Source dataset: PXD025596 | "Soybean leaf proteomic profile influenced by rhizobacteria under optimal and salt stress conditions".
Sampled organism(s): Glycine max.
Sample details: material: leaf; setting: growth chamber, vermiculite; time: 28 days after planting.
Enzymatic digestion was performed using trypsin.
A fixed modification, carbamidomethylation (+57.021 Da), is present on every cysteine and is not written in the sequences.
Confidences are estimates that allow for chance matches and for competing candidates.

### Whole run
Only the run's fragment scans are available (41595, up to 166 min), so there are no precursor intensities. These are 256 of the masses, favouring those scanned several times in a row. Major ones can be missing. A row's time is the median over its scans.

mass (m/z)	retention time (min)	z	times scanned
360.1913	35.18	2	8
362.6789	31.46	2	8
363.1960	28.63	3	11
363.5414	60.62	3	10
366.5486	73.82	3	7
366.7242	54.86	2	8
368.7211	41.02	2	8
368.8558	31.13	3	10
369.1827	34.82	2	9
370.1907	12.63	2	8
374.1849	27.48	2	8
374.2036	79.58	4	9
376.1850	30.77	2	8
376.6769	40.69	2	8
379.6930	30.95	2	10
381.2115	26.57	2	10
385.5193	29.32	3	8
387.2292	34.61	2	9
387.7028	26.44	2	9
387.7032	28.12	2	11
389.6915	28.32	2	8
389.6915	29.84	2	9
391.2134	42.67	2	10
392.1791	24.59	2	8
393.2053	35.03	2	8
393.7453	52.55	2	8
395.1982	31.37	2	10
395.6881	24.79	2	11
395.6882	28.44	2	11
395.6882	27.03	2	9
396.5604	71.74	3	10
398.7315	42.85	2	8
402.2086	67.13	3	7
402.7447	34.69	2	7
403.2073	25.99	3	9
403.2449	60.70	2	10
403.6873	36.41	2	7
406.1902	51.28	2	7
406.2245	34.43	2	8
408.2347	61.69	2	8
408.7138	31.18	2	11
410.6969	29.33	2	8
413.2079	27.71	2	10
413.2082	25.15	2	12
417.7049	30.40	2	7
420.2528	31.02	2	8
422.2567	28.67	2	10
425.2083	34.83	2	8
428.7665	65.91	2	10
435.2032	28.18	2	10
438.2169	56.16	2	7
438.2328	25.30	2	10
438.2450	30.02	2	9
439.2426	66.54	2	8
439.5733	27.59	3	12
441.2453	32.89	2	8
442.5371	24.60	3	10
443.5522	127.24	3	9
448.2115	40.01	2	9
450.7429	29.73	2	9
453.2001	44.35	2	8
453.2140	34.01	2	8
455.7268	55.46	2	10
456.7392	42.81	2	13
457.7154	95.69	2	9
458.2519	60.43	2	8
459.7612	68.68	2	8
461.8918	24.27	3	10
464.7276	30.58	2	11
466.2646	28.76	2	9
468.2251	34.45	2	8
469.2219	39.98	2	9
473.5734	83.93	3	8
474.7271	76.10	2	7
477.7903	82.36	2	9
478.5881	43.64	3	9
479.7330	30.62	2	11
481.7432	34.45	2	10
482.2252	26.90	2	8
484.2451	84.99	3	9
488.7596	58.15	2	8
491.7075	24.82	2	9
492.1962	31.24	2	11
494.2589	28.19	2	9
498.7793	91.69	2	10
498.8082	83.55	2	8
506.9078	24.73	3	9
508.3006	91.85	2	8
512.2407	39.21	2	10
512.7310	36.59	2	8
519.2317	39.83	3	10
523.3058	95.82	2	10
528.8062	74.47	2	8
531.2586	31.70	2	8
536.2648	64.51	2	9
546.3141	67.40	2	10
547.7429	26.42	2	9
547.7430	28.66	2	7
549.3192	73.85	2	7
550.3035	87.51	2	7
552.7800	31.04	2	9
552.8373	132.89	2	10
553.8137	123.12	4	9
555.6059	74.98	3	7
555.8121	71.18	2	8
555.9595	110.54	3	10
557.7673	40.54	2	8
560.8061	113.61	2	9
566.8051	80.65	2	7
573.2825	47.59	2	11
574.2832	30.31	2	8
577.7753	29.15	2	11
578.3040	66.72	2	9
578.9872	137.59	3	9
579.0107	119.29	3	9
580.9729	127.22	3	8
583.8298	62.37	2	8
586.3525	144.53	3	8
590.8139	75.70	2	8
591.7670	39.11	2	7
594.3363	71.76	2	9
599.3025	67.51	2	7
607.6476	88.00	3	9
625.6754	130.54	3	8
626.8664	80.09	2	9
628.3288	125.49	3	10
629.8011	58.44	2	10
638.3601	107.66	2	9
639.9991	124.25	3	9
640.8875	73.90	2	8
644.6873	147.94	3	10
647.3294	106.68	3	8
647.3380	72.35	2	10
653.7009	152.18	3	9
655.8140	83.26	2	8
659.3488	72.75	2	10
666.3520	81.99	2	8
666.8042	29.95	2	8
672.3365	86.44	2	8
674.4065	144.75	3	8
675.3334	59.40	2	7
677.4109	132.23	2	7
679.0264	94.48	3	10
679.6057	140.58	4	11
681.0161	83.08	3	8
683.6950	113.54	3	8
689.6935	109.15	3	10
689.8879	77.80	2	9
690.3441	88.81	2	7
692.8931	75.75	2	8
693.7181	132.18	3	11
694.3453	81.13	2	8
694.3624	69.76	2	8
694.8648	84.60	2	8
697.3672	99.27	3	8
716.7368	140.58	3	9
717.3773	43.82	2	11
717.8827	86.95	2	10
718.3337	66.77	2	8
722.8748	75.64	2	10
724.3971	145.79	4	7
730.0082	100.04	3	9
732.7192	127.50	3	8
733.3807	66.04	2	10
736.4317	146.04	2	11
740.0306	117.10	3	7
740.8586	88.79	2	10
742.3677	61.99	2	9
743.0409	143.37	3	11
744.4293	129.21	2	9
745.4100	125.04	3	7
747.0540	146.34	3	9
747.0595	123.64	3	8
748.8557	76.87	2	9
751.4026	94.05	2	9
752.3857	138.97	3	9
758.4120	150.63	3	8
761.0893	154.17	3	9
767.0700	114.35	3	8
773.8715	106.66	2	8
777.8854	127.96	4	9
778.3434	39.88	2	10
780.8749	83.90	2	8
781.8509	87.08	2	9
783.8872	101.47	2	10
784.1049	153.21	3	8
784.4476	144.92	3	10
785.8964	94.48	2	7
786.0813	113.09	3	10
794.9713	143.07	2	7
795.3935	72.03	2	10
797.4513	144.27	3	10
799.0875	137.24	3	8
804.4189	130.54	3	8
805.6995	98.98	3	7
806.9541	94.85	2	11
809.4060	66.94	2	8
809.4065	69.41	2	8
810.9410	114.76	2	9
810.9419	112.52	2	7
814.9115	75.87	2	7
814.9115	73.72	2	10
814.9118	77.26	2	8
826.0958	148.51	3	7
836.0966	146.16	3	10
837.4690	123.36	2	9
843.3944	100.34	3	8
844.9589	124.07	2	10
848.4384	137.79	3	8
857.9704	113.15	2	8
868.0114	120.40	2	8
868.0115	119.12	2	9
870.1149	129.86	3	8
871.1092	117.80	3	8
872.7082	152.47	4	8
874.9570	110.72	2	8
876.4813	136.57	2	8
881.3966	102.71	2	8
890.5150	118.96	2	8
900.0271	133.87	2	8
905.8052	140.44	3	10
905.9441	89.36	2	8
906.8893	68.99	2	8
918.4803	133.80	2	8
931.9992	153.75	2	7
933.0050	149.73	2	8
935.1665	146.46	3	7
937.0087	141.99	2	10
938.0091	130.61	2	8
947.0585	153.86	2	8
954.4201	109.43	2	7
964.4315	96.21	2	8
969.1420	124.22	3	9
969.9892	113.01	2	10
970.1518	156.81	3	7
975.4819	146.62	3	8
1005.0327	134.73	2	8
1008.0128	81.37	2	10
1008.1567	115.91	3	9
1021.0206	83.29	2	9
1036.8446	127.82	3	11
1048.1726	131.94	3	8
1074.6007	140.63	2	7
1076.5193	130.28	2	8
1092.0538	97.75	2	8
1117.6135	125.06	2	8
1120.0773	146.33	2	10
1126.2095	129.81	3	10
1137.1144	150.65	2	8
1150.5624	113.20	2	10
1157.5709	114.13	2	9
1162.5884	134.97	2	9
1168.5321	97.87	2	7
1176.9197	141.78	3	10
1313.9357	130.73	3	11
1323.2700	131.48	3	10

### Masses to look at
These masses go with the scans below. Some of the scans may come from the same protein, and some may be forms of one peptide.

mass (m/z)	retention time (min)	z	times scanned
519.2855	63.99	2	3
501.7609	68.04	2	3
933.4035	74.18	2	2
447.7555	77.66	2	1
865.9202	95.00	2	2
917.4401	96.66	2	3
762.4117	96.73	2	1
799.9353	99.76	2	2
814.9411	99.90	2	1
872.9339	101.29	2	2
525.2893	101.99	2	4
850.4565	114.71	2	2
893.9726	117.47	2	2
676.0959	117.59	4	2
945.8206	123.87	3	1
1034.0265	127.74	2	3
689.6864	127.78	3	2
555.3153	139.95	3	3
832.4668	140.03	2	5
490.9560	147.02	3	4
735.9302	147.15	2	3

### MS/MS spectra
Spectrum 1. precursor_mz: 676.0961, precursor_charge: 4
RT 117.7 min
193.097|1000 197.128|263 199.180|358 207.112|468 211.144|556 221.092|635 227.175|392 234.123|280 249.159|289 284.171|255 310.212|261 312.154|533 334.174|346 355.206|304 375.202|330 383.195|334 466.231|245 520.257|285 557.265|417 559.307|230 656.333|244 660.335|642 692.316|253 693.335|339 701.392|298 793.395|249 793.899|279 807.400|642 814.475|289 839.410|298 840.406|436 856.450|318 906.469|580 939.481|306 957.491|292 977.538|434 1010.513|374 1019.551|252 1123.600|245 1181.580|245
Annotated peaks:
193.10,a2
221.09,b2
284.17,y2
312.15,PVD internal
334.17,b3
355.21,y3
520.26,b4
557.27,y5
656.33,y6
793.40,y14^2+
793.90,y14^2+ isotope
839.41,y8-17
856.45,y8
939.48,y9-18
957.49,y9
1181.58,y11
ID: GYIWPVDATLYLQSHTSLVSDAHK - 0.90
Protein: glycerophosphodiester phosphodiesterase (LOC100792750, I1M6K6)
Probable co-eluting peptide: NFLYILVDAQR/2 at m/z 676.37, with b3 375.20, y6 701.39, y7 814.48, y8 977.54

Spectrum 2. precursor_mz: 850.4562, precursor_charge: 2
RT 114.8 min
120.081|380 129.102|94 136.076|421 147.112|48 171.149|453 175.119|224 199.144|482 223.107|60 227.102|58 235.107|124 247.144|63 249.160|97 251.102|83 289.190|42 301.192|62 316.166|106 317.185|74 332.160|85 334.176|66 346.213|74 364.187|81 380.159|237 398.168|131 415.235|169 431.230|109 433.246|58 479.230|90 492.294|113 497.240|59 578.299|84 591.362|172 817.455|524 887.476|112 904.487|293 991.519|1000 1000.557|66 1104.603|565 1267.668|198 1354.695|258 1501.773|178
Annotated peaks:
120.08,imm F
136.08,imm Y
171.15,a2
175.12,y1
199.14,b2
223.11,SY-28 internal
227.10,PE internal
235.11,FS internal
247.14,VF internal
251.10,SY internal
316.17,VFS-18 internal
334.18,VFS internal
346.21,b3
364.19,SYI internal
380.16,FSY-18 internal
398.17,FSY internal
415.24,b4-18
433.25,b4
492.29,y4
497.24,VFSY internal
578.30,b5-18
591.36,y5
817.46,y7
904.49,y8
991.52,y9
1104.60,y10
1267.67,y11
1354.70,y12
1501.77,y13
ID: VVFSYISSPEVGFLR - 0.99
Protein: glycerophosphodiester phosphodiesterase (LOC100792750, I1M6K6)

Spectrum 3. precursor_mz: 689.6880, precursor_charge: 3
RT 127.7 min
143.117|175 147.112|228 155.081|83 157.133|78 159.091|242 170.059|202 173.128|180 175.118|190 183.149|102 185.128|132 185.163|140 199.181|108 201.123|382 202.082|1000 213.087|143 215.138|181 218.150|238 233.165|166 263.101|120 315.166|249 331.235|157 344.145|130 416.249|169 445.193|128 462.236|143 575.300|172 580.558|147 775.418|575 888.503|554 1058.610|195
Annotated peaks:
147.11,y1
157.13,LA-28 internal
185.13,LA internal
201.12,y2-17
202.08,b2
215.14,LT internal
218.15,y2
263.10,FD internal
315.17,b3
331.24,y3
344.15,VED internal
445.19,TVED internal
462.24,b4
575.30,y5
775.42,y7
888.50,y8
1058.61,y10
ID: SNLFDGNNFGILTVEDLAK - 0.99
Protein: a variant or close relative of glycerophosphodiester phosphodiesterase (LOC100792750, I1M6K6)

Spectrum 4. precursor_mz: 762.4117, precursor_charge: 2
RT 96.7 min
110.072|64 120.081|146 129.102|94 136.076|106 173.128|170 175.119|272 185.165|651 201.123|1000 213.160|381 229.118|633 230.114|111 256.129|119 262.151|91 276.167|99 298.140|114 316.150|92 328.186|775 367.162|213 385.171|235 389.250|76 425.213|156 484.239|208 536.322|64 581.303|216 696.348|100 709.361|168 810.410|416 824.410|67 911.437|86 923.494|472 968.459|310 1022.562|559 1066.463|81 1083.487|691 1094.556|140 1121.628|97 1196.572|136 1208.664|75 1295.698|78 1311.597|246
Annotated peaks:
136.08,imm Y
175.12,y1
201.12,a2
229.12,b2
230.11,TQ internal
262.15,y2
298.14,b3-18
316.15,b3
385.17,b4-18
425.21,y3
484.24,b5-18
581.30,y5
709.36,y6
810.41,y7
923.49,y8
1022.56,y9
1121.63,y10
1208.66,y11
1295.70,y12
ID: DLSSVVLTQGVYSR - 0.90
Protein: a variant or close relative of glycerophosphodiester phosphodiesterase (LOC100792750, I1M6K6)
Probable co-eluting peptide: VLDINGSECFLTR/2 at m/z 762.38, with b2 213.16, y2 276.17, b3 328.19, y3 389.25, y4 536.32, y5 696.35, y9 1083.49, y10 1196.57, y11 1311.60

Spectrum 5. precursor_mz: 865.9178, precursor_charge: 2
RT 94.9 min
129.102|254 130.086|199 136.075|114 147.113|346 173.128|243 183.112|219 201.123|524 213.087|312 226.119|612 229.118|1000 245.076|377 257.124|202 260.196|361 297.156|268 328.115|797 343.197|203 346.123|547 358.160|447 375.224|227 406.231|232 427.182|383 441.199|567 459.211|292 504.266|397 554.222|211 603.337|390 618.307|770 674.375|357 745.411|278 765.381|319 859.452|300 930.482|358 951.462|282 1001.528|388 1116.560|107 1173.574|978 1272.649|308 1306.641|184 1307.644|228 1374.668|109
Annotated peaks:
129.10,y1-18
130.09,y1-17
147.11,y1
201.12,a2
229.12,b2
245.08,DE internal
257.12,AAN internal
260.20,y2
328.12,DET-18 internal
346.12,DET internal
358.16,b3
375.22,y3
441.20,b4-18
459.21,b4
504.27,y4
603.34,y5
674.38,y6
745.41,y7
859.45,y8
930.48,y9
1001.53,y10
1116.56,y11
1173.57,y12
1272.65,y13
ID: IDETVGDAANAAVEDIK - 0.99
Protein: glycerophosphodiester phosphodiesterase (LOC100792750, I1M6K6)

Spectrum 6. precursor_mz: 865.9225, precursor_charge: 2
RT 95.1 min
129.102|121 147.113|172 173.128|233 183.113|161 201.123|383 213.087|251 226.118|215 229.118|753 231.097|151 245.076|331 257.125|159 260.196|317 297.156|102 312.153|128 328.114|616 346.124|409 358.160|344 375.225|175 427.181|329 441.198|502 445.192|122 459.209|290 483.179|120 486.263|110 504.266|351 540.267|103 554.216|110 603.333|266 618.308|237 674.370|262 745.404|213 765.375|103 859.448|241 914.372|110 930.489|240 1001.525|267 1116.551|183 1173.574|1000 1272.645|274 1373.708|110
Same precursor as scan 5 and at about the same time. Recurring here: that scan's y6, y7, y8, y9, y10, y11, y12 and y13.
Annotated peaks:
129.10,y1-18
147.11,y1
201.12,a2
213.09,ET-18 internal
229.12,b2
231.10,ET internal
245.08,DE internal
257.13,AAN internal
260.20,y2
328.11,DET-18 internal
346.12,DET internal
358.16,b3
375.23,y3
441.20,b4-18
445.19,DETV internal
459.21,b4
504.27,y4
540.27,b5-18
603.33,y5
674.37,y6
745.40,y7
859.45,y8
930.49,y9
1001.53,y10
1116.55,y11
1173.57,y12
1272.65,y13
ID: IDETVGDAANAAVEDIK - 0.99
Protein: glycerophosphodiester phosphodiesterase (LOC100792750, I1M6K6)

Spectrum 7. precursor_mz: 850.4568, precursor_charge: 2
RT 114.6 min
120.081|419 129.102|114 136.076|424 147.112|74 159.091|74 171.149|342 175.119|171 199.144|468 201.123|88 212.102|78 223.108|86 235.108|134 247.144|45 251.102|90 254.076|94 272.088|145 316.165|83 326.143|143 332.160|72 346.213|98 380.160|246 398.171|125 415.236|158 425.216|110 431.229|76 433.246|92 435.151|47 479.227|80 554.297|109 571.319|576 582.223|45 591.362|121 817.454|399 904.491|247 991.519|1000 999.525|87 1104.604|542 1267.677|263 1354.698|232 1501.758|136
The same precursor as scan 2 and at about the same time. Shared peaks include that scan's y5, y7, y8, y9, y10, y11, y12 and y13.
Annotated peaks:
120.08,imm F
136.08,imm Y
171.15,a2
175.12,y1
199.14,b2
201.12,IS internal
223.11,SY-28 internal
235.11,FS internal
247.14,VF internal
251.10,SY internal
346.21,b3
380.16,FSY-18 internal
398.17,FSY internal
415.24,b4-18
433.25,b4
591.36,y5
817.45,y7
904.49,y8
991.52,y9
1104.60,y10
1267.68,y11
1354.70,y12
1501.76,y13
ID: VVFSYISSPEVGFLR - 0.99
Protein: glycerophosphodiester phosphodiesterase (LOC100792750, I1M6K6)

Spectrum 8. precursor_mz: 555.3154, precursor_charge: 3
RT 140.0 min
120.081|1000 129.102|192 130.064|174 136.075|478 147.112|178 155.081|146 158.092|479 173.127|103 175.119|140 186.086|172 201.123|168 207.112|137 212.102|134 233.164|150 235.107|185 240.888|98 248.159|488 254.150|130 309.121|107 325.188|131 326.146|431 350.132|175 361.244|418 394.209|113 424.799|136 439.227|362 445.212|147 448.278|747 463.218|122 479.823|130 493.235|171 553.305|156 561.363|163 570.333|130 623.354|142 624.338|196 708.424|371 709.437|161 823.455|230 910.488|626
Annotated peaks:
120.08,imm F
129.10,y1-18
147.11,y1
158.09,a2
173.13,LS-28 internal
186.09,b2
201.12,LS internal
248.16,y2
326.15,b4-18
350.13,SDF internal
361.24,y3
439.23,b5-18
448.28,y4
463.22,LSDF internal
553.31,b6-17
561.36,y5
570.33,b6
623.35,b7-18
624.34,b7-17
708.42,y6
823.46,y7
910.49,y8
ID: NAGTLLALSDFLSLTK - 0.99
Protein: glycerophosphodiester phosphodiesterase (LOC100792750, I1M6K6)

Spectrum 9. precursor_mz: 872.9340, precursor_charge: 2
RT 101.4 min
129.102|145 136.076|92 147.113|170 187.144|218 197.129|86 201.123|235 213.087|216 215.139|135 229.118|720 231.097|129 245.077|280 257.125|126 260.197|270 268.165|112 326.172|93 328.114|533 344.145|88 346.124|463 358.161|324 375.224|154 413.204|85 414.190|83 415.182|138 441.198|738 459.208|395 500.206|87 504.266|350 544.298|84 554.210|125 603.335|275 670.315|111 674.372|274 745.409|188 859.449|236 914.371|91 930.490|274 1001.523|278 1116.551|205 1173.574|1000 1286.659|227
Annotated peaks:
129.10,y1-18
147.11,y1
187.14,TI-28 internal
197.13,TI-18 internal
201.12,a2
213.09,ET-18 internal
215.14,TI internal
229.12,b2
231.10,ET internal
245.08,DE internal
257.13,AAN internal
260.20,y2
328.11,DET-18 internal
344.15,VED internal
346.12,DET internal
358.16,b3
375.22,y3
415.18,AVED internal
441.20,b4-18
459.21,b4
504.27,y4
603.34,y5
674.37,y6
745.41,y7
859.45,y8
930.49,y9
1001.52,y10
1116.55,y11
1173.57,y12
1286.66,y13
ID: IDETIGDAANAAVEDIK - 0.99
Protein: a variant or close relative of glycerophosphodiester phosphodiesterase (LOC100792750, I1M6K6)

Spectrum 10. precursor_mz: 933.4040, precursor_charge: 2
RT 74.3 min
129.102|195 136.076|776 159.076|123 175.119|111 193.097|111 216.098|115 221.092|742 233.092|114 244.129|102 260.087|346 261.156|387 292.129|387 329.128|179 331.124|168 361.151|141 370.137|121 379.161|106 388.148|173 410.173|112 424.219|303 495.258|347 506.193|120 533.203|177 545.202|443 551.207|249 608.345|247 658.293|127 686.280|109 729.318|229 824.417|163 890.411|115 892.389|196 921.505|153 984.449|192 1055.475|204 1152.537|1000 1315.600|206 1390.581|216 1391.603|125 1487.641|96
Annotated peaks:
129.10,y1-18
136.08,imm Y
159.08,AS internal
193.10,a2
216.10,GAS internal
221.09,b2
244.13,y2-17
260.09,SGD internal
261.16,y2
292.13,b3
329.13,PAC internal
331.12,ASGD internal
361.15,b4-18
379.16,b4
424.22,y3
495.26,y4
533.20,b6-18
545.20,PACTD internal
551.21,b6
608.35,y5
824.42,y7
984.45,y8
1055.48,y9
1152.54,y10
1315.60,y11
1487.64,y13
ID: YGASGDYPACTDLAYNK - 0.99
Protein: glycerophosphodiester phosphodiesterase (LOC100792750, I1M6K6)

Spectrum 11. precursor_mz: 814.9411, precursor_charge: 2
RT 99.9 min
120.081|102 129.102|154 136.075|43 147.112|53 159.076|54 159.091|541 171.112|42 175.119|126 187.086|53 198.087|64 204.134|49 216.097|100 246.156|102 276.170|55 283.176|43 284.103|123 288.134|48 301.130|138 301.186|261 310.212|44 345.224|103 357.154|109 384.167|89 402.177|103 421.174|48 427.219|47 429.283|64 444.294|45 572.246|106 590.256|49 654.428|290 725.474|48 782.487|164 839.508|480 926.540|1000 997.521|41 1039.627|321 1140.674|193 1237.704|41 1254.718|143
Annotated peaks:
159.09,imm W
171.11,VA internal
175.12,y1
198.09,NT-18 internal
216.10,NT internal
246.16,y2
288.13,TW internal
301.13,WN internal
310.21,PLV internal
345.22,y3
357.15,b3-18
384.17,TWN-18 internal
402.18,TWN internal
444.29,y4
572.25,b5-18
590.26,b5
654.43,y6
725.47,y7
782.49,y8
839.51,y9
926.54,y10
1039.63,y11
1140.67,y12
1254.72,y13
ID: STWNTLSGGAPLVVAR - 0.99
Protein: a variant or close relative of glycerophosphodiester phosphodiesterase (LOC100792750, I1M6K6)

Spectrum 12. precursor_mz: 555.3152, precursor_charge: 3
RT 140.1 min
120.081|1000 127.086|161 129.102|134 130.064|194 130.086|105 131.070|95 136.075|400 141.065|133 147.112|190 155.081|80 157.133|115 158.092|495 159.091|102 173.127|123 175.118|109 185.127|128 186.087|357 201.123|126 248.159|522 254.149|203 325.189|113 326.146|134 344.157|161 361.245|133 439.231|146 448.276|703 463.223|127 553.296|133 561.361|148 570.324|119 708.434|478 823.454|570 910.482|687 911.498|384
The same precursor as scan 8 and at about the same time. The peaks in common include that scan's y1, y2, y3, y4, y5, y6, y7 and y8.
Annotated peaks:
120.08,imm F
129.10,y1-18
130.09,y1-17
147.11,y1
157.13,LA-28 internal
158.09,a2
173.13,LS-28 internal
185.13,LA internal
186.09,b2
201.12,LS internal
248.16,y2
326.15,b4-18
344.16,b4
361.25,y3
439.23,b5-18
448.28,y4
553.30,b6-17
561.36,y5
570.32,b6
708.43,y6
823.45,y7
910.48,y8
ID: NAGTLLALSDFLSLTK - 0.99
Protein: glycerophosphodiester phosphodiesterase (LOC100792750, I1M6K6)

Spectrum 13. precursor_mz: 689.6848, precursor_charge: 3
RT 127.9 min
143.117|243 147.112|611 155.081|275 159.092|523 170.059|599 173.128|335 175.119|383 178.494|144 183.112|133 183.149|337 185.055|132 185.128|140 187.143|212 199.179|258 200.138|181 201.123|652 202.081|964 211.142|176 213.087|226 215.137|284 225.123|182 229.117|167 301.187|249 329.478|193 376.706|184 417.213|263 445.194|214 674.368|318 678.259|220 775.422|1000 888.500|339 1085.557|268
Same precursor as scan 3 and at about the same time. Shared peaks include scan 3's b2, y1, y7 and y8.
Annotated peaks:
147.11,y1
185.06,b2-17
200.14,y2-18
201.12,y2-17
202.08,b2
445.19,TVED internal
674.37,y6
775.42,y7
888.50,y8
ID: SNLFDGNNFGILTVEDLAK - 0.90
Protein: a variant or close relative of glycerophosphodiester phosphodiesterase (LOC100792750, I1M6K6)

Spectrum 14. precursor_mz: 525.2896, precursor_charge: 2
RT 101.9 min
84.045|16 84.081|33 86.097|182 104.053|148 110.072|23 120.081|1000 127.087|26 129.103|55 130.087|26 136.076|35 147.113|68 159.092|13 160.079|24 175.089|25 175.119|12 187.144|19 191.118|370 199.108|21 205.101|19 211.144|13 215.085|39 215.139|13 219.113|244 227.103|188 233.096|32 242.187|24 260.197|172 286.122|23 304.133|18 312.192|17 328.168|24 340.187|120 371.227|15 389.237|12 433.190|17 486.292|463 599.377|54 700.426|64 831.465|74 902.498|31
Annotated peaks:
84.05,imm E-18
84.08,imm K-17
86.10,imm L/I
104.05,imm M
120.08,imm F
129.10,y1-18
130.09,y1-17
147.11,y1
187.14,TI-28 internal
191.12,a2
199.11,PE-28 internal
205.10,MT-28 internal
211.14,IP internal
215.09,MT-18 internal
215.14,TI internal
219.11,b2
227.10,PE internal
233.10,MT internal
242.19,y2-18
260.20,y2
286.12,AMT-18 internal
304.13,AMT internal
312.19,TIP internal
340.19,IPE internal
371.23,y3-18
389.24,y3
433.19,b4-18
486.29,y4
599.38,y5
700.43,y6
831.47,y7
902.50,y8
ID: FAMTIPEIK - 0.99
Protein: glycerophosphodiester phosphodiesterase (LOC100792750, I1M6K6)

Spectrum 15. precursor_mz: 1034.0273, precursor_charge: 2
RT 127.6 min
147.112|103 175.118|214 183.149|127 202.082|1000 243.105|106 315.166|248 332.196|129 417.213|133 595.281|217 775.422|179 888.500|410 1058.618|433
The same neutral mass as scan 3, at another charge and at about the same time. Recurring here: that scan's b2, b3, y1, y7, y8 and y10.
Annotated peaks:
147.11,y1
202.08,b2
315.17,b3
775.42,y7
888.50,y8
1058.62,y10
ID: SNLFDGNNFGILTVEDLAK - 0.90
Protein: a variant or close relative of glycerophosphodiester phosphodiesterase (LOC100792750, I1M6K6)

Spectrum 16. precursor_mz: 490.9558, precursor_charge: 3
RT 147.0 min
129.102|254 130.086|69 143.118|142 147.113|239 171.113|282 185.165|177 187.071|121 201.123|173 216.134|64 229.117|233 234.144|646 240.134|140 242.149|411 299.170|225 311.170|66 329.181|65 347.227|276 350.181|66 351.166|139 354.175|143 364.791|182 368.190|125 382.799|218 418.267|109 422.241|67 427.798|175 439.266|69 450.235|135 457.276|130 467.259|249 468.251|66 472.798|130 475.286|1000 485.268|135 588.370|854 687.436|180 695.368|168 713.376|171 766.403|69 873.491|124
Annotated peaks:
129.10,y1-18
130.09,y1-17
143.12,GL-28 internal
147.11,y1
171.11,GL internal
187.07,DA internal
201.12,y4-17^2+
216.13,y2-18
229.12,ID internal
234.14,y2
242.15,IGA internal
299.17,b3
329.18,GALS internal
347.23,y3
368.19,b4-18
418.27,y4
457.28,y5-18
467.26,b5-18
468.25,b5-17
475.29,y5
485.27,b5
588.37,y6
687.44,y7
695.37,b7-18
713.38,b7
766.40,b8-18
873.49,y9
ID: QGLSVIDAVIGALSK - 0.99
Protein: glycerophosphodiester phosphodiesterase (LOC100792750, I1M6K6)

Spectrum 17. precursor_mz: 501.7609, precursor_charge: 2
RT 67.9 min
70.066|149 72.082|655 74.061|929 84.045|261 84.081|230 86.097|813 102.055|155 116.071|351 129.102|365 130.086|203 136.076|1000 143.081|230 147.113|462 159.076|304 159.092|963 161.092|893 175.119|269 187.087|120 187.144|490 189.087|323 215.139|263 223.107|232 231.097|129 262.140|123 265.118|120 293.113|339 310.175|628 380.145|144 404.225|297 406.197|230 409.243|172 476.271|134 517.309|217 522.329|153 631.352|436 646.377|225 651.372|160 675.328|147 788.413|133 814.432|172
Annotated peaks:
72.08,imm V
74.06,a1
84.05,imm E-18
84.08,imm K-17
86.10,imm L/I
102.06,imm E
129.10,y1-18
130.09,y1-17
136.08,imm Y
147.11,y1
161.09,a2
189.09,b2
265.12,YE-28 internal
293.11,YE internal
310.18,y2
380.15,SYE internal
406.20,YEL internal
409.24,y3
522.33,y4
651.37,y5
675.33,b6-18
814.43,y6
ID: TSYELVYK - 0.99
Protein: glycerophosphodiester phosphodiesterase (LOC100792750, I1M6K6)

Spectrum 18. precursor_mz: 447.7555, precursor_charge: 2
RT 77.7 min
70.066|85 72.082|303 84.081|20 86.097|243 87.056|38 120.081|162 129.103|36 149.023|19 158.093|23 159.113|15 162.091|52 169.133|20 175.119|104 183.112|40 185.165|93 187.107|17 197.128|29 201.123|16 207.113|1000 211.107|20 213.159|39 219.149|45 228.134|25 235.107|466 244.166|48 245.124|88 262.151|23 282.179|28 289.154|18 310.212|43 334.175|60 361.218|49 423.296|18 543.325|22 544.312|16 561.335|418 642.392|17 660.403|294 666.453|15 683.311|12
Annotated peaks:
72.08,imm V
86.10,imm L/I
120.08,imm F
158.09,y1-17
159.11,SV-28 internal
175.12,y1
183.11,LS-18 internal
185.17,VL-28 internal
187.11,SV internal
201.12,LS internal
207.11,a2
213.16,VL internal
235.11,b2
245.12,y2-17
262.15,y2
334.18,b3
361.22,y3
543.33,y5-18
544.31,y5-17
561.34,y5
642.39,y6-18
660.40,y6
ID: SFVLSVSR - 0.99
Protein: glycerophosphodiester phosphodiesterase (LOC100792750, I1M6K6)

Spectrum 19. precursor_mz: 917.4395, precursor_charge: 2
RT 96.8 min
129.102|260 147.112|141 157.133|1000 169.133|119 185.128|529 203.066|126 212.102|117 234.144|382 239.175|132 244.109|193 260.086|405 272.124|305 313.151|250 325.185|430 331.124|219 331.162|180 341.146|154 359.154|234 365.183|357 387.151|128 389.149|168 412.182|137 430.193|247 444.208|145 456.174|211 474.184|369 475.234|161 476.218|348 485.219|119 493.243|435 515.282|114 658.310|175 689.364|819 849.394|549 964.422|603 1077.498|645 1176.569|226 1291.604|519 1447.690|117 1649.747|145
Annotated peaks:
129.10,y1-18
147.11,y1
157.13,a2
185.13,b2
203.07,SD internal
234.14,y2
260.09,SDG internal
272.12,DGV internal
325.19,PVQ internal
359.15,SDGV internal
365.18,y3
387.15,DGVD internal
389.15,LDC internal
444.21,b5
475.23,y4-18
476.22,y4-17
485.22,CPVQ internal
493.24,y4
658.31,b7
689.36,y6
849.39,y7
964.42,y8
1077.50,y9
1176.57,y10
1291.60,y11
1447.69,y13
1649.75,y15
ID: AISDGVDVLDCPVQMSK - 0.99
Protein: glycerophosphodiester phosphodiesterase (LOC100792750, I1M6K6)

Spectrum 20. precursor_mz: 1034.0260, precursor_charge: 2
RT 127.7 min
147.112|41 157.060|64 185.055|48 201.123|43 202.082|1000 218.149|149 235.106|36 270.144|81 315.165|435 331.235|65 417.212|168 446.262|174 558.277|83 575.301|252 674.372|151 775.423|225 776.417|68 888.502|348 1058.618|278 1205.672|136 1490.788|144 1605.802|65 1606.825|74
The same precursor as scan 15 and at about the same time. Recurring here: scan 15's b2, b3, y1, y7, y8 and y10.
Annotated peaks:
147.11,y1
185.06,b2-17
201.12,y2-17
202.08,b2
218.15,y2
315.17,b3
331.24,y3
446.26,y4
558.28,y5-17
575.30,y5
674.37,y6
775.42,y7
888.50,y8
1058.62,y10
1205.67,y11
1490.79,y14
1605.80,y15
ID: SNLFDGNNFGILTVEDLAK - 0.99
Protein: a variant or close relative of glycerophosphodiester phosphodiesterase (LOC100792750, I1M6K6)

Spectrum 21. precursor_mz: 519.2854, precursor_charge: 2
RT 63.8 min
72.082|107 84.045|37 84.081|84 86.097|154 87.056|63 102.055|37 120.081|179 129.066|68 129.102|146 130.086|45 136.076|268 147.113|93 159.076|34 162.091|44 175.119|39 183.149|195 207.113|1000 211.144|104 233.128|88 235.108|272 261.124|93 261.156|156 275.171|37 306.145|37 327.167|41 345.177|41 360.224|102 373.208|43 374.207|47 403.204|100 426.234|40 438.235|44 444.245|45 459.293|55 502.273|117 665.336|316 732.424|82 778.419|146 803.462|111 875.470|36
Annotated peaks:
72.08,imm V
84.08,imm K-17
87.06,imm N
120.08,imm F
129.10,y1-18
130.09,y1-17
147.11,y1
159.08,AS internal
207.11,a2
235.11,b2
261.16,y2
306.15,b3
345.18,ASSV internal
360.22,y3
373.21,SSVV internal
459.29,y4
732.42,y7
803.46,y8
ID: SFASSVVVNK - 0.99
Protein: glycerophosphodiester phosphodiesterase (LOC100792750, I1M6K6)
Probable co-eluting peptide: YPIYVGGNR/2 at m/z 519.77, with y1 175.12, b2 261.12, b3 374.21, y4 403.20, y5 502.27, y6 665.34, y7 778.42, y8 875.47

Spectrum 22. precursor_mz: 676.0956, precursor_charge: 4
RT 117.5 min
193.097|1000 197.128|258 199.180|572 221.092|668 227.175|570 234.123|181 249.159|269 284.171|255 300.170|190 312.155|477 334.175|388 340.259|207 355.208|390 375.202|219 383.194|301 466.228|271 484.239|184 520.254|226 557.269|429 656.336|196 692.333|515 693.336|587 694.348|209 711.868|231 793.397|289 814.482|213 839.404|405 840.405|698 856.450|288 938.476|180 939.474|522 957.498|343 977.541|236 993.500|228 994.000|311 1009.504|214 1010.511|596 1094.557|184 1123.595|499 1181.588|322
The same precursor as scan 1 and at about the same time. Shared peaks include scan 1's y2, y3, y5, y6, y8, y9, y11 and y14^2+.
Annotated peaks:
193.10,a2
197.13,PV internal
221.09,b2
284.17,y2
300.17,IW internal
312.16,PVD internal
334.18,b3
355.21,y3
383.19,PVDA internal
484.24,PVDAT internal
520.25,b4
557.27,y5
656.34,y6
711.87,y13^2+
793.40,y14^2+
856.45,y8
957.50,y9
993.50,y18^2+
994.00,y18^2+ isotope
1094.56,y10
1181.59,y11
ID: GYIWPVDATLYLQSHTSLVSDAHK - 0.99
Protein: glycerophosphodiester phosphodiesterase (LOC100792750, I1M6K6)
Probable co-eluting peptide: LIIAVFPSFGER/2 at m/z 674.88, with b2 227.18, b3 340.26, y6 692.33, y7 839.40, y8 938.48, y9 1009.50

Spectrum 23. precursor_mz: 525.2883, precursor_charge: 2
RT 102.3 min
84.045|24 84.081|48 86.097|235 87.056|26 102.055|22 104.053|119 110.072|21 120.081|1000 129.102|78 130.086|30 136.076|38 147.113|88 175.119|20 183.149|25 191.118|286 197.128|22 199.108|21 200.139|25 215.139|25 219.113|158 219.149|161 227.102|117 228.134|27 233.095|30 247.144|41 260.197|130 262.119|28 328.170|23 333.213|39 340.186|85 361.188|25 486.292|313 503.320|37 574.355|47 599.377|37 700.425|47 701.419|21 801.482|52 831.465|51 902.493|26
Same precursor as scan 14 and at about the same time. Recurring here: scan 14's b2, y1, y2, y4, y5, y6, y7 and y8.
Annotated peaks:
84.05,imm E-18
84.08,imm K-17
86.10,imm L/I
102.06,imm E
104.05,imm M
120.08,imm F
129.10,y1-18
130.09,y1-17
147.11,y1
191.12,a2
197.13,TI-18 internal
199.11,PE-28 internal
215.14,TI internal
219.11,b2
227.10,PE internal
233.10,MT internal
260.20,y2
340.19,IPE internal
486.29,y4
599.38,y5
700.43,y6
831.47,y7
902.49,y8
ID: FAMTIPEIK - 0.99
Protein: glycerophosphodiester phosphodiesterase (LOC100792750, I1M6K6)
Probable co-eluting peptide: VFNLAGLSVK/2 at m/z 524.31, with b2 247.14, y3 333.21, b3 361.19, y5 503.32, y6 574.36, y8 801.48

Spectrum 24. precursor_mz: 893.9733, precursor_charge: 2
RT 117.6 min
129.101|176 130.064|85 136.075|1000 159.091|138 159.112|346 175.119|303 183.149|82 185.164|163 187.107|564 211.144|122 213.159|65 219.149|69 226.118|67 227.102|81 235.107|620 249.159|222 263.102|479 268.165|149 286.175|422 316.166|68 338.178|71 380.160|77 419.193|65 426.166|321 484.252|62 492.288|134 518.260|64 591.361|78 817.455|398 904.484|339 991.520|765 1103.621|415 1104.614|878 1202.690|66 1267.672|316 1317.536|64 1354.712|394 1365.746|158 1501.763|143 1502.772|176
Against scan 7, the neutral mass is about 87.03 Da heavier. Recurring here: that scan's y5, y7, y8, y9, y10, y11, y12 and y13. Moved by the same mass: scan 7's b2 to 286.18 (b3 here).
Annotated peaks:
136.08,imm Y
159.11,a2
175.12,y1
187.11,b2
227.10,PE internal
235.11,FS internal
268.17,b3-18
286.18,b3
492.29,y4
591.36,y5
817.46,y7
904.48,y8
991.52,y9
1104.61,y10
1267.67,y11
1354.71,y12
1501.76,y13
1502.77,y13 isotope
ID: SVVFSYISSPEVGFLR - 0.99
Protein: glycerophosphodiester phosphodiesterase (LOC100792750, I1M6K6)

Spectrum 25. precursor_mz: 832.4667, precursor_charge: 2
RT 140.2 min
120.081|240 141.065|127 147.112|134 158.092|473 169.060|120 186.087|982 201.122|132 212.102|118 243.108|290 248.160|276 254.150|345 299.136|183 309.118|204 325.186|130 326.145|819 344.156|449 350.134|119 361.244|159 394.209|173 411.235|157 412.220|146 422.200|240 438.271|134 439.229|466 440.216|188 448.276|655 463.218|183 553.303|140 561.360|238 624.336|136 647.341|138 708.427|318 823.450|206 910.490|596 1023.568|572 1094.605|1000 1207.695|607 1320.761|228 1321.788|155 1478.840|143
Same neutral mass as scan 12, at another charge and at about the same time. Recurring here: scan 12's y1, y2, y3, y4, y5, y6, y7 and y8.
Annotated peaks:
120.08,imm F
147.11,y1
158.09,a2
169.06,b2-17
186.09,b2
201.12,LS internal
243.11,b3
248.16,y2
326.15,b4-18
344.16,b4
350.13,SDF internal
361.24,y3
439.23,b5-18
440.22,b5-17
448.28,y4
463.22,LSDF internal
561.36,y5
624.34,b7-17
708.43,y6
823.45,y7
910.49,y8
1023.57,y9
1094.61,y10
1207.70,y11
1320.76,y12
1478.84,y14
ID: NAGTLLALSDFLSLTK - 0.99
Protein: glycerophosphodiester phosphodiesterase (LOC100792750, I1M6K6)

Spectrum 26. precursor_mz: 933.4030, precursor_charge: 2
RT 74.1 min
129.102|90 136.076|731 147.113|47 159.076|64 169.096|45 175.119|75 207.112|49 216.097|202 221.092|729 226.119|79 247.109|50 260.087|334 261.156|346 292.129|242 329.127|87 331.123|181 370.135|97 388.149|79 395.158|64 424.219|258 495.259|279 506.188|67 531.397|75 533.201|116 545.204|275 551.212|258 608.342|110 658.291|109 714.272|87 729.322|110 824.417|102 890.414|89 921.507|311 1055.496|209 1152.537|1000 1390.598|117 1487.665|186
Same precursor as scan 10 and at about the same time. Shared peaks include scan 10's y2, y3, y4, y5, y7, y9, y10 and y13.
Annotated peaks:
129.10,y1-18
136.08,imm Y
147.11,y1
159.08,AS internal
169.10,PA internal
216.10,GAS internal
221.09,b2
260.09,SGD internal
261.16,y2
292.13,b3
329.13,PAC internal
331.12,ASGD internal
424.22,y3
495.26,y4
533.20,b6-18
545.20,PACTD internal
551.21,b6
608.34,y5
658.29,PACTDL internal
714.27,b7
824.42,y7
1055.50,y9
1152.54,y10
1487.67,y13
ID: YGASGDYPACTDLAYNK - 0.99
Protein: glycerophosphodiester phosphodiesterase (LOC100792750, I1M6K6)

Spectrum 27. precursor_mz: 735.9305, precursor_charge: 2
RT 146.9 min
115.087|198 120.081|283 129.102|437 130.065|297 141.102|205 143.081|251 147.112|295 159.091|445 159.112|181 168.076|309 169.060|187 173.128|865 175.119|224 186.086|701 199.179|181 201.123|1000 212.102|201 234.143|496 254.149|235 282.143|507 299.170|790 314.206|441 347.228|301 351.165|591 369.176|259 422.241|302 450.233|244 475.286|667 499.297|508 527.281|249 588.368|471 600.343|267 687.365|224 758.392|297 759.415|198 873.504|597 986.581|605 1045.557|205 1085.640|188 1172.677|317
Same neutral mass as scan 16, in a different charge state and at about the same time. Shared peaks include that scan's b3, y1, y2, y3, y5, y6 and y9.
Annotated peaks:
129.10,y1-18
147.11,y1
168.08,b2-18
169.06,b2-17
173.13,LS-28 internal
186.09,b2
201.12,LS internal
234.14,y2
282.14,b3-17
299.17,b3
347.23,y3
369.18,b4-17
475.29,y5
588.37,y6
873.50,y9
986.58,y10
1085.64,y11
1172.68,y12
ID: QGLSVIDAVIGALSK - 0.99
Protein: glycerophosphodiester phosphodiesterase (LOC100792750, I1M6K6)

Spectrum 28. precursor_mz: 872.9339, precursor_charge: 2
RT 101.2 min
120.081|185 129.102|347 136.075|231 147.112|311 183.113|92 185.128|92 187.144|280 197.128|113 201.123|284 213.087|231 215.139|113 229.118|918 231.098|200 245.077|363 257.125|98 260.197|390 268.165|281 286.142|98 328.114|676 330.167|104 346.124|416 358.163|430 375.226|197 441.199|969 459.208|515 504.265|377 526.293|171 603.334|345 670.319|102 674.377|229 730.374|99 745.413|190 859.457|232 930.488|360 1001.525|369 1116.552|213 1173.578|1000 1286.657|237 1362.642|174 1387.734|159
The same precursor as scan 9 and at about the same time. Shared peaks include that scan's y6, y7, y8, y9, y10, y11, y12 and y13.
Annotated peaks:
129.10,y1-18
147.11,y1
187.14,TI-28 internal
197.13,TI-18 internal
201.12,a2
213.09,ET-18 internal
215.14,TI internal
229.12,b2
231.10,ET internal
245.08,DE internal
257.13,AAN internal
260.20,y2
286.14,IGD internal
328.11,DET-18 internal
330.17,a3
346.12,DET internal
358.16,b3
375.23,y3
441.20,b4-18
459.21,b4
504.27,y4
603.33,y5
674.38,y6
745.41,y7
859.46,y8
930.49,y9
1001.53,y10
1116.55,y11
1173.58,y12
1286.66,y13
ID: IDETIGDAANAAVEDIK - 0.99
Protein: a variant or close relative of glycerophosphodiester phosphodiesterase (LOC100792750, I1M6K6)

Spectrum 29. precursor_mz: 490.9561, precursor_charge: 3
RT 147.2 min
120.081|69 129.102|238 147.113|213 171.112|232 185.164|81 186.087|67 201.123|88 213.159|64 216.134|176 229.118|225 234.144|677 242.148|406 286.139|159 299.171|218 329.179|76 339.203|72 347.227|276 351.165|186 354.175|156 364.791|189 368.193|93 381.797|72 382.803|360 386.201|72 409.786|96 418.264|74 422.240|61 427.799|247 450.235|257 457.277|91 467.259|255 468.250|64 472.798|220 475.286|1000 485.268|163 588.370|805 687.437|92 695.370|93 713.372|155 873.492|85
The same neutral mass as scan 27, at another charge and at about the same time. Shared peaks include that scan's b2, b3, y1, y2, y3, y5, y6 and y9.
Annotated peaks:
129.10,y1-18
147.11,y1
171.11,GL internal
185.16,VI-28 internal
186.09,b2
201.12,y4-17^2+
213.16,VI internal
216.13,y2-18
229.12,ID internal
234.14,y2
242.15,IGA internal
286.14,DAV internal
299.17,b3
329.18,GALS internal
347.23,y3
368.19,b4-18
386.20,b4
418.26,y4
457.28,y5-18
467.26,b5-18
468.25,b5-17
475.29,y5
485.27,b5
588.37,y6
687.44,y7
695.37,b7-18
713.37,b7
873.49,y9
ID: QGLSVIDAVIGALSK - 0.99
Protein: glycerophosphodiester phosphodiesterase (LOC100792750, I1M6K6)

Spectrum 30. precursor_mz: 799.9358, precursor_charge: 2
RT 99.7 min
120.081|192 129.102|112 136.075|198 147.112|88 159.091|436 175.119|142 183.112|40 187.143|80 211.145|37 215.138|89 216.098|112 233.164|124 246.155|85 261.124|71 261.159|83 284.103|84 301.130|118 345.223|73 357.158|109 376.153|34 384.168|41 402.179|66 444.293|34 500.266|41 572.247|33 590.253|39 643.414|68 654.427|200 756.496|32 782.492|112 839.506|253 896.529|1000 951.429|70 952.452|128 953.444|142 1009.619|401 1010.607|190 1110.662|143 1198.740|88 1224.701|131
Annotated peaks:
159.09,imm W
175.12,y1
187.14,TL-28 internal
211.15,PL internal
215.14,TL internal
216.10,NT internal
246.16,y2
301.13,WN internal
345.22,y3
357.16,b3-18
384.17,TWN-18 internal
402.18,TWN internal
444.29,y4
572.25,b5-18
590.25,b5
654.43,y6
782.49,y8
839.51,y9
896.53,y10
1009.62,y11
1110.66,y12
1224.70,y13
ID: STWNTLGGGAPLVVAR - 0.99
Protein: glycerophosphodiester phosphodiesterase (LOC100792750, I1M6K6)

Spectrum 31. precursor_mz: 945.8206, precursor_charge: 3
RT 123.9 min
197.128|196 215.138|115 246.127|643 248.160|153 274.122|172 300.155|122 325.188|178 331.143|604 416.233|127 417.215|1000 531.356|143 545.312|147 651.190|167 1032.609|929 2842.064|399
Annotated peaks:
197.13,PV internal
215.14,IT internal
246.13,a2
248.16,y2
274.12,b2
325.19,PVQ internal
331.14,b3
1032.61,y10
ID: CLGLGDNKPTYMEPVQPGSLFGLITK - 0.60; alternatively something unlisted - 0.40
Protein: a variant or close relative of glycerophosphodiester phosphodiesterase (LOC100792750, I1M6K6), if the peptide is right

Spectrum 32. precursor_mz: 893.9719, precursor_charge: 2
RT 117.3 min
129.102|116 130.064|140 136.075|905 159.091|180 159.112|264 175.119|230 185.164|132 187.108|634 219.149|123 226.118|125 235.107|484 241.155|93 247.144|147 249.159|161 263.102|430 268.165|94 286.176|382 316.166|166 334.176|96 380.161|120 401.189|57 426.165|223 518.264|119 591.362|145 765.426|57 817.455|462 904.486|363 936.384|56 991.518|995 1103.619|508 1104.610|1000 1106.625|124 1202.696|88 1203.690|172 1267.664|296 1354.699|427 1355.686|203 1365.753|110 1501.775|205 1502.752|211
The same precursor as scan 24 and at about the same time. Recurring here: that scan's y5, y7, y8, y9, y10, y11, y12 and y13.
Annotated peaks:
136.08,imm Y
159.11,a2
175.12,y1
187.11,b2
219.15,VF-28 internal
235.11,FS internal
247.14,VF internal
268.17,b3-18
286.18,b3
316.17,VFS-18 internal
334.18,VFS internal
591.36,y5
817.46,y7
904.49,y8
991.52,y9
1104.61,y10
1267.66,y11
1354.70,y12
1501.78,y13
ID: SVVFSYISSPEVGFLR - 0.99
Protein: glycerophosphodiester phosphodiesterase (LOC100792750, I1M6K6)

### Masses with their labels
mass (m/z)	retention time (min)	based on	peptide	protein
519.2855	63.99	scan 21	SFASSVVVNK	glycerophosphodiester phosphodiesterase (I1M6K6)
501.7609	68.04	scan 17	TSYELVYK	glycerophosphodiester phosphodiesterase (I1M6K6)
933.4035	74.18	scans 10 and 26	YGASGDYPACTDLAYNK	glycerophosphodiester phosphodiesterase (I1M6K6)
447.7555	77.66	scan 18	SFVLSVSR	glycerophosphodiester phosphodiesterase (I1M6K6)
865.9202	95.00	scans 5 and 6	IDETVGDAANAAVEDIK	glycerophosphodiester phosphodiesterase (I1M6K6)
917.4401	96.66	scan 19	AISDGVDVLDCPVQMSK	glycerophosphodiester phosphodiesterase (I1M6K6)
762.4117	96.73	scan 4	DLSSVVLTQGVYSR	a variant or close relative of glycerophosphodiester phosphodiesterase (I1M6K6)
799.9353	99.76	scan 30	STWNTLGGGAPLVVAR	glycerophosphodiester phosphodiesterase (I1M6K6)
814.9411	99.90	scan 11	STWNTLSGGAPLVVAR	a variant or close relative of glycerophosphodiester phosphodiesterase (I1M6K6)
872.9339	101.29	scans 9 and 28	IDETIGDAANAAVEDIK	a variant or close relative of glycerophosphodiester phosphodiesterase (I1M6K6)
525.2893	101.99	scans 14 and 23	FAMTIPEIK	glycerophosphodiester phosphodiesterase (I1M6K6)
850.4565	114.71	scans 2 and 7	VVFSYISSPEVGFLR	glycerophosphodiester phosphodiesterase (I1M6K6)
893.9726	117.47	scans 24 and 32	SVVFSYISSPEVGFLR	glycerophosphodiester phosphodiesterase (I1M6K6)
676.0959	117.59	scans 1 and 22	GYIWPVDATLYLQSHTSLVSDAHK	glycerophosphodiester phosphodiesterase (I1M6K6)
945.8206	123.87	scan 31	CLGLGDNKPTYMEPVQPGSLFGLITK (uncertain)	a variant or close relative of glycerophosphodiester phosphodiesterase (I1M6K6), if the peptide is right
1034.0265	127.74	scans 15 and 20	SNLFDGNNFGILTVEDLAK	a variant or close relative of glycerophosphodiester phosphodiesterase (I1M6K6)
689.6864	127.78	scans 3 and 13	SNLFDGNNFGILTVEDLAK	a variant or close relative of glycerophosphodiester phosphodiesterase (I1M6K6)
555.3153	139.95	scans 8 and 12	NAGTLLALSDFLSLTK	glycerophosphodiester phosphodiesterase (I1M6K6)
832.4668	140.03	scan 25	NAGTLLALSDFLSLTK	glycerophosphodiester phosphodiesterase (I1M6K6)
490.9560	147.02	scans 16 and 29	QGLSVIDAVIGALSK	glycerophosphodiester phosphodiesterase (I1M6K6)
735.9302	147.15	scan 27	QGLSVIDAVIGALSK	glycerophosphodiester phosphodiesterase (I1M6K6)

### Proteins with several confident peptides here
- Scans 1, 2, 3, 4, 5, 6, 7, 8, 9, 10, 11, 12, 13, 14, 15, 16, 17, 18, 19, 20, 21, 22, 23, 24, 25, 26, 27, 28, 29, 30 and 32: 17 peptides of glycerophosphodiester phosphodiesterase (LOC100792750, I1M6K6) or of its close relatives. Scan 31 may belong here too.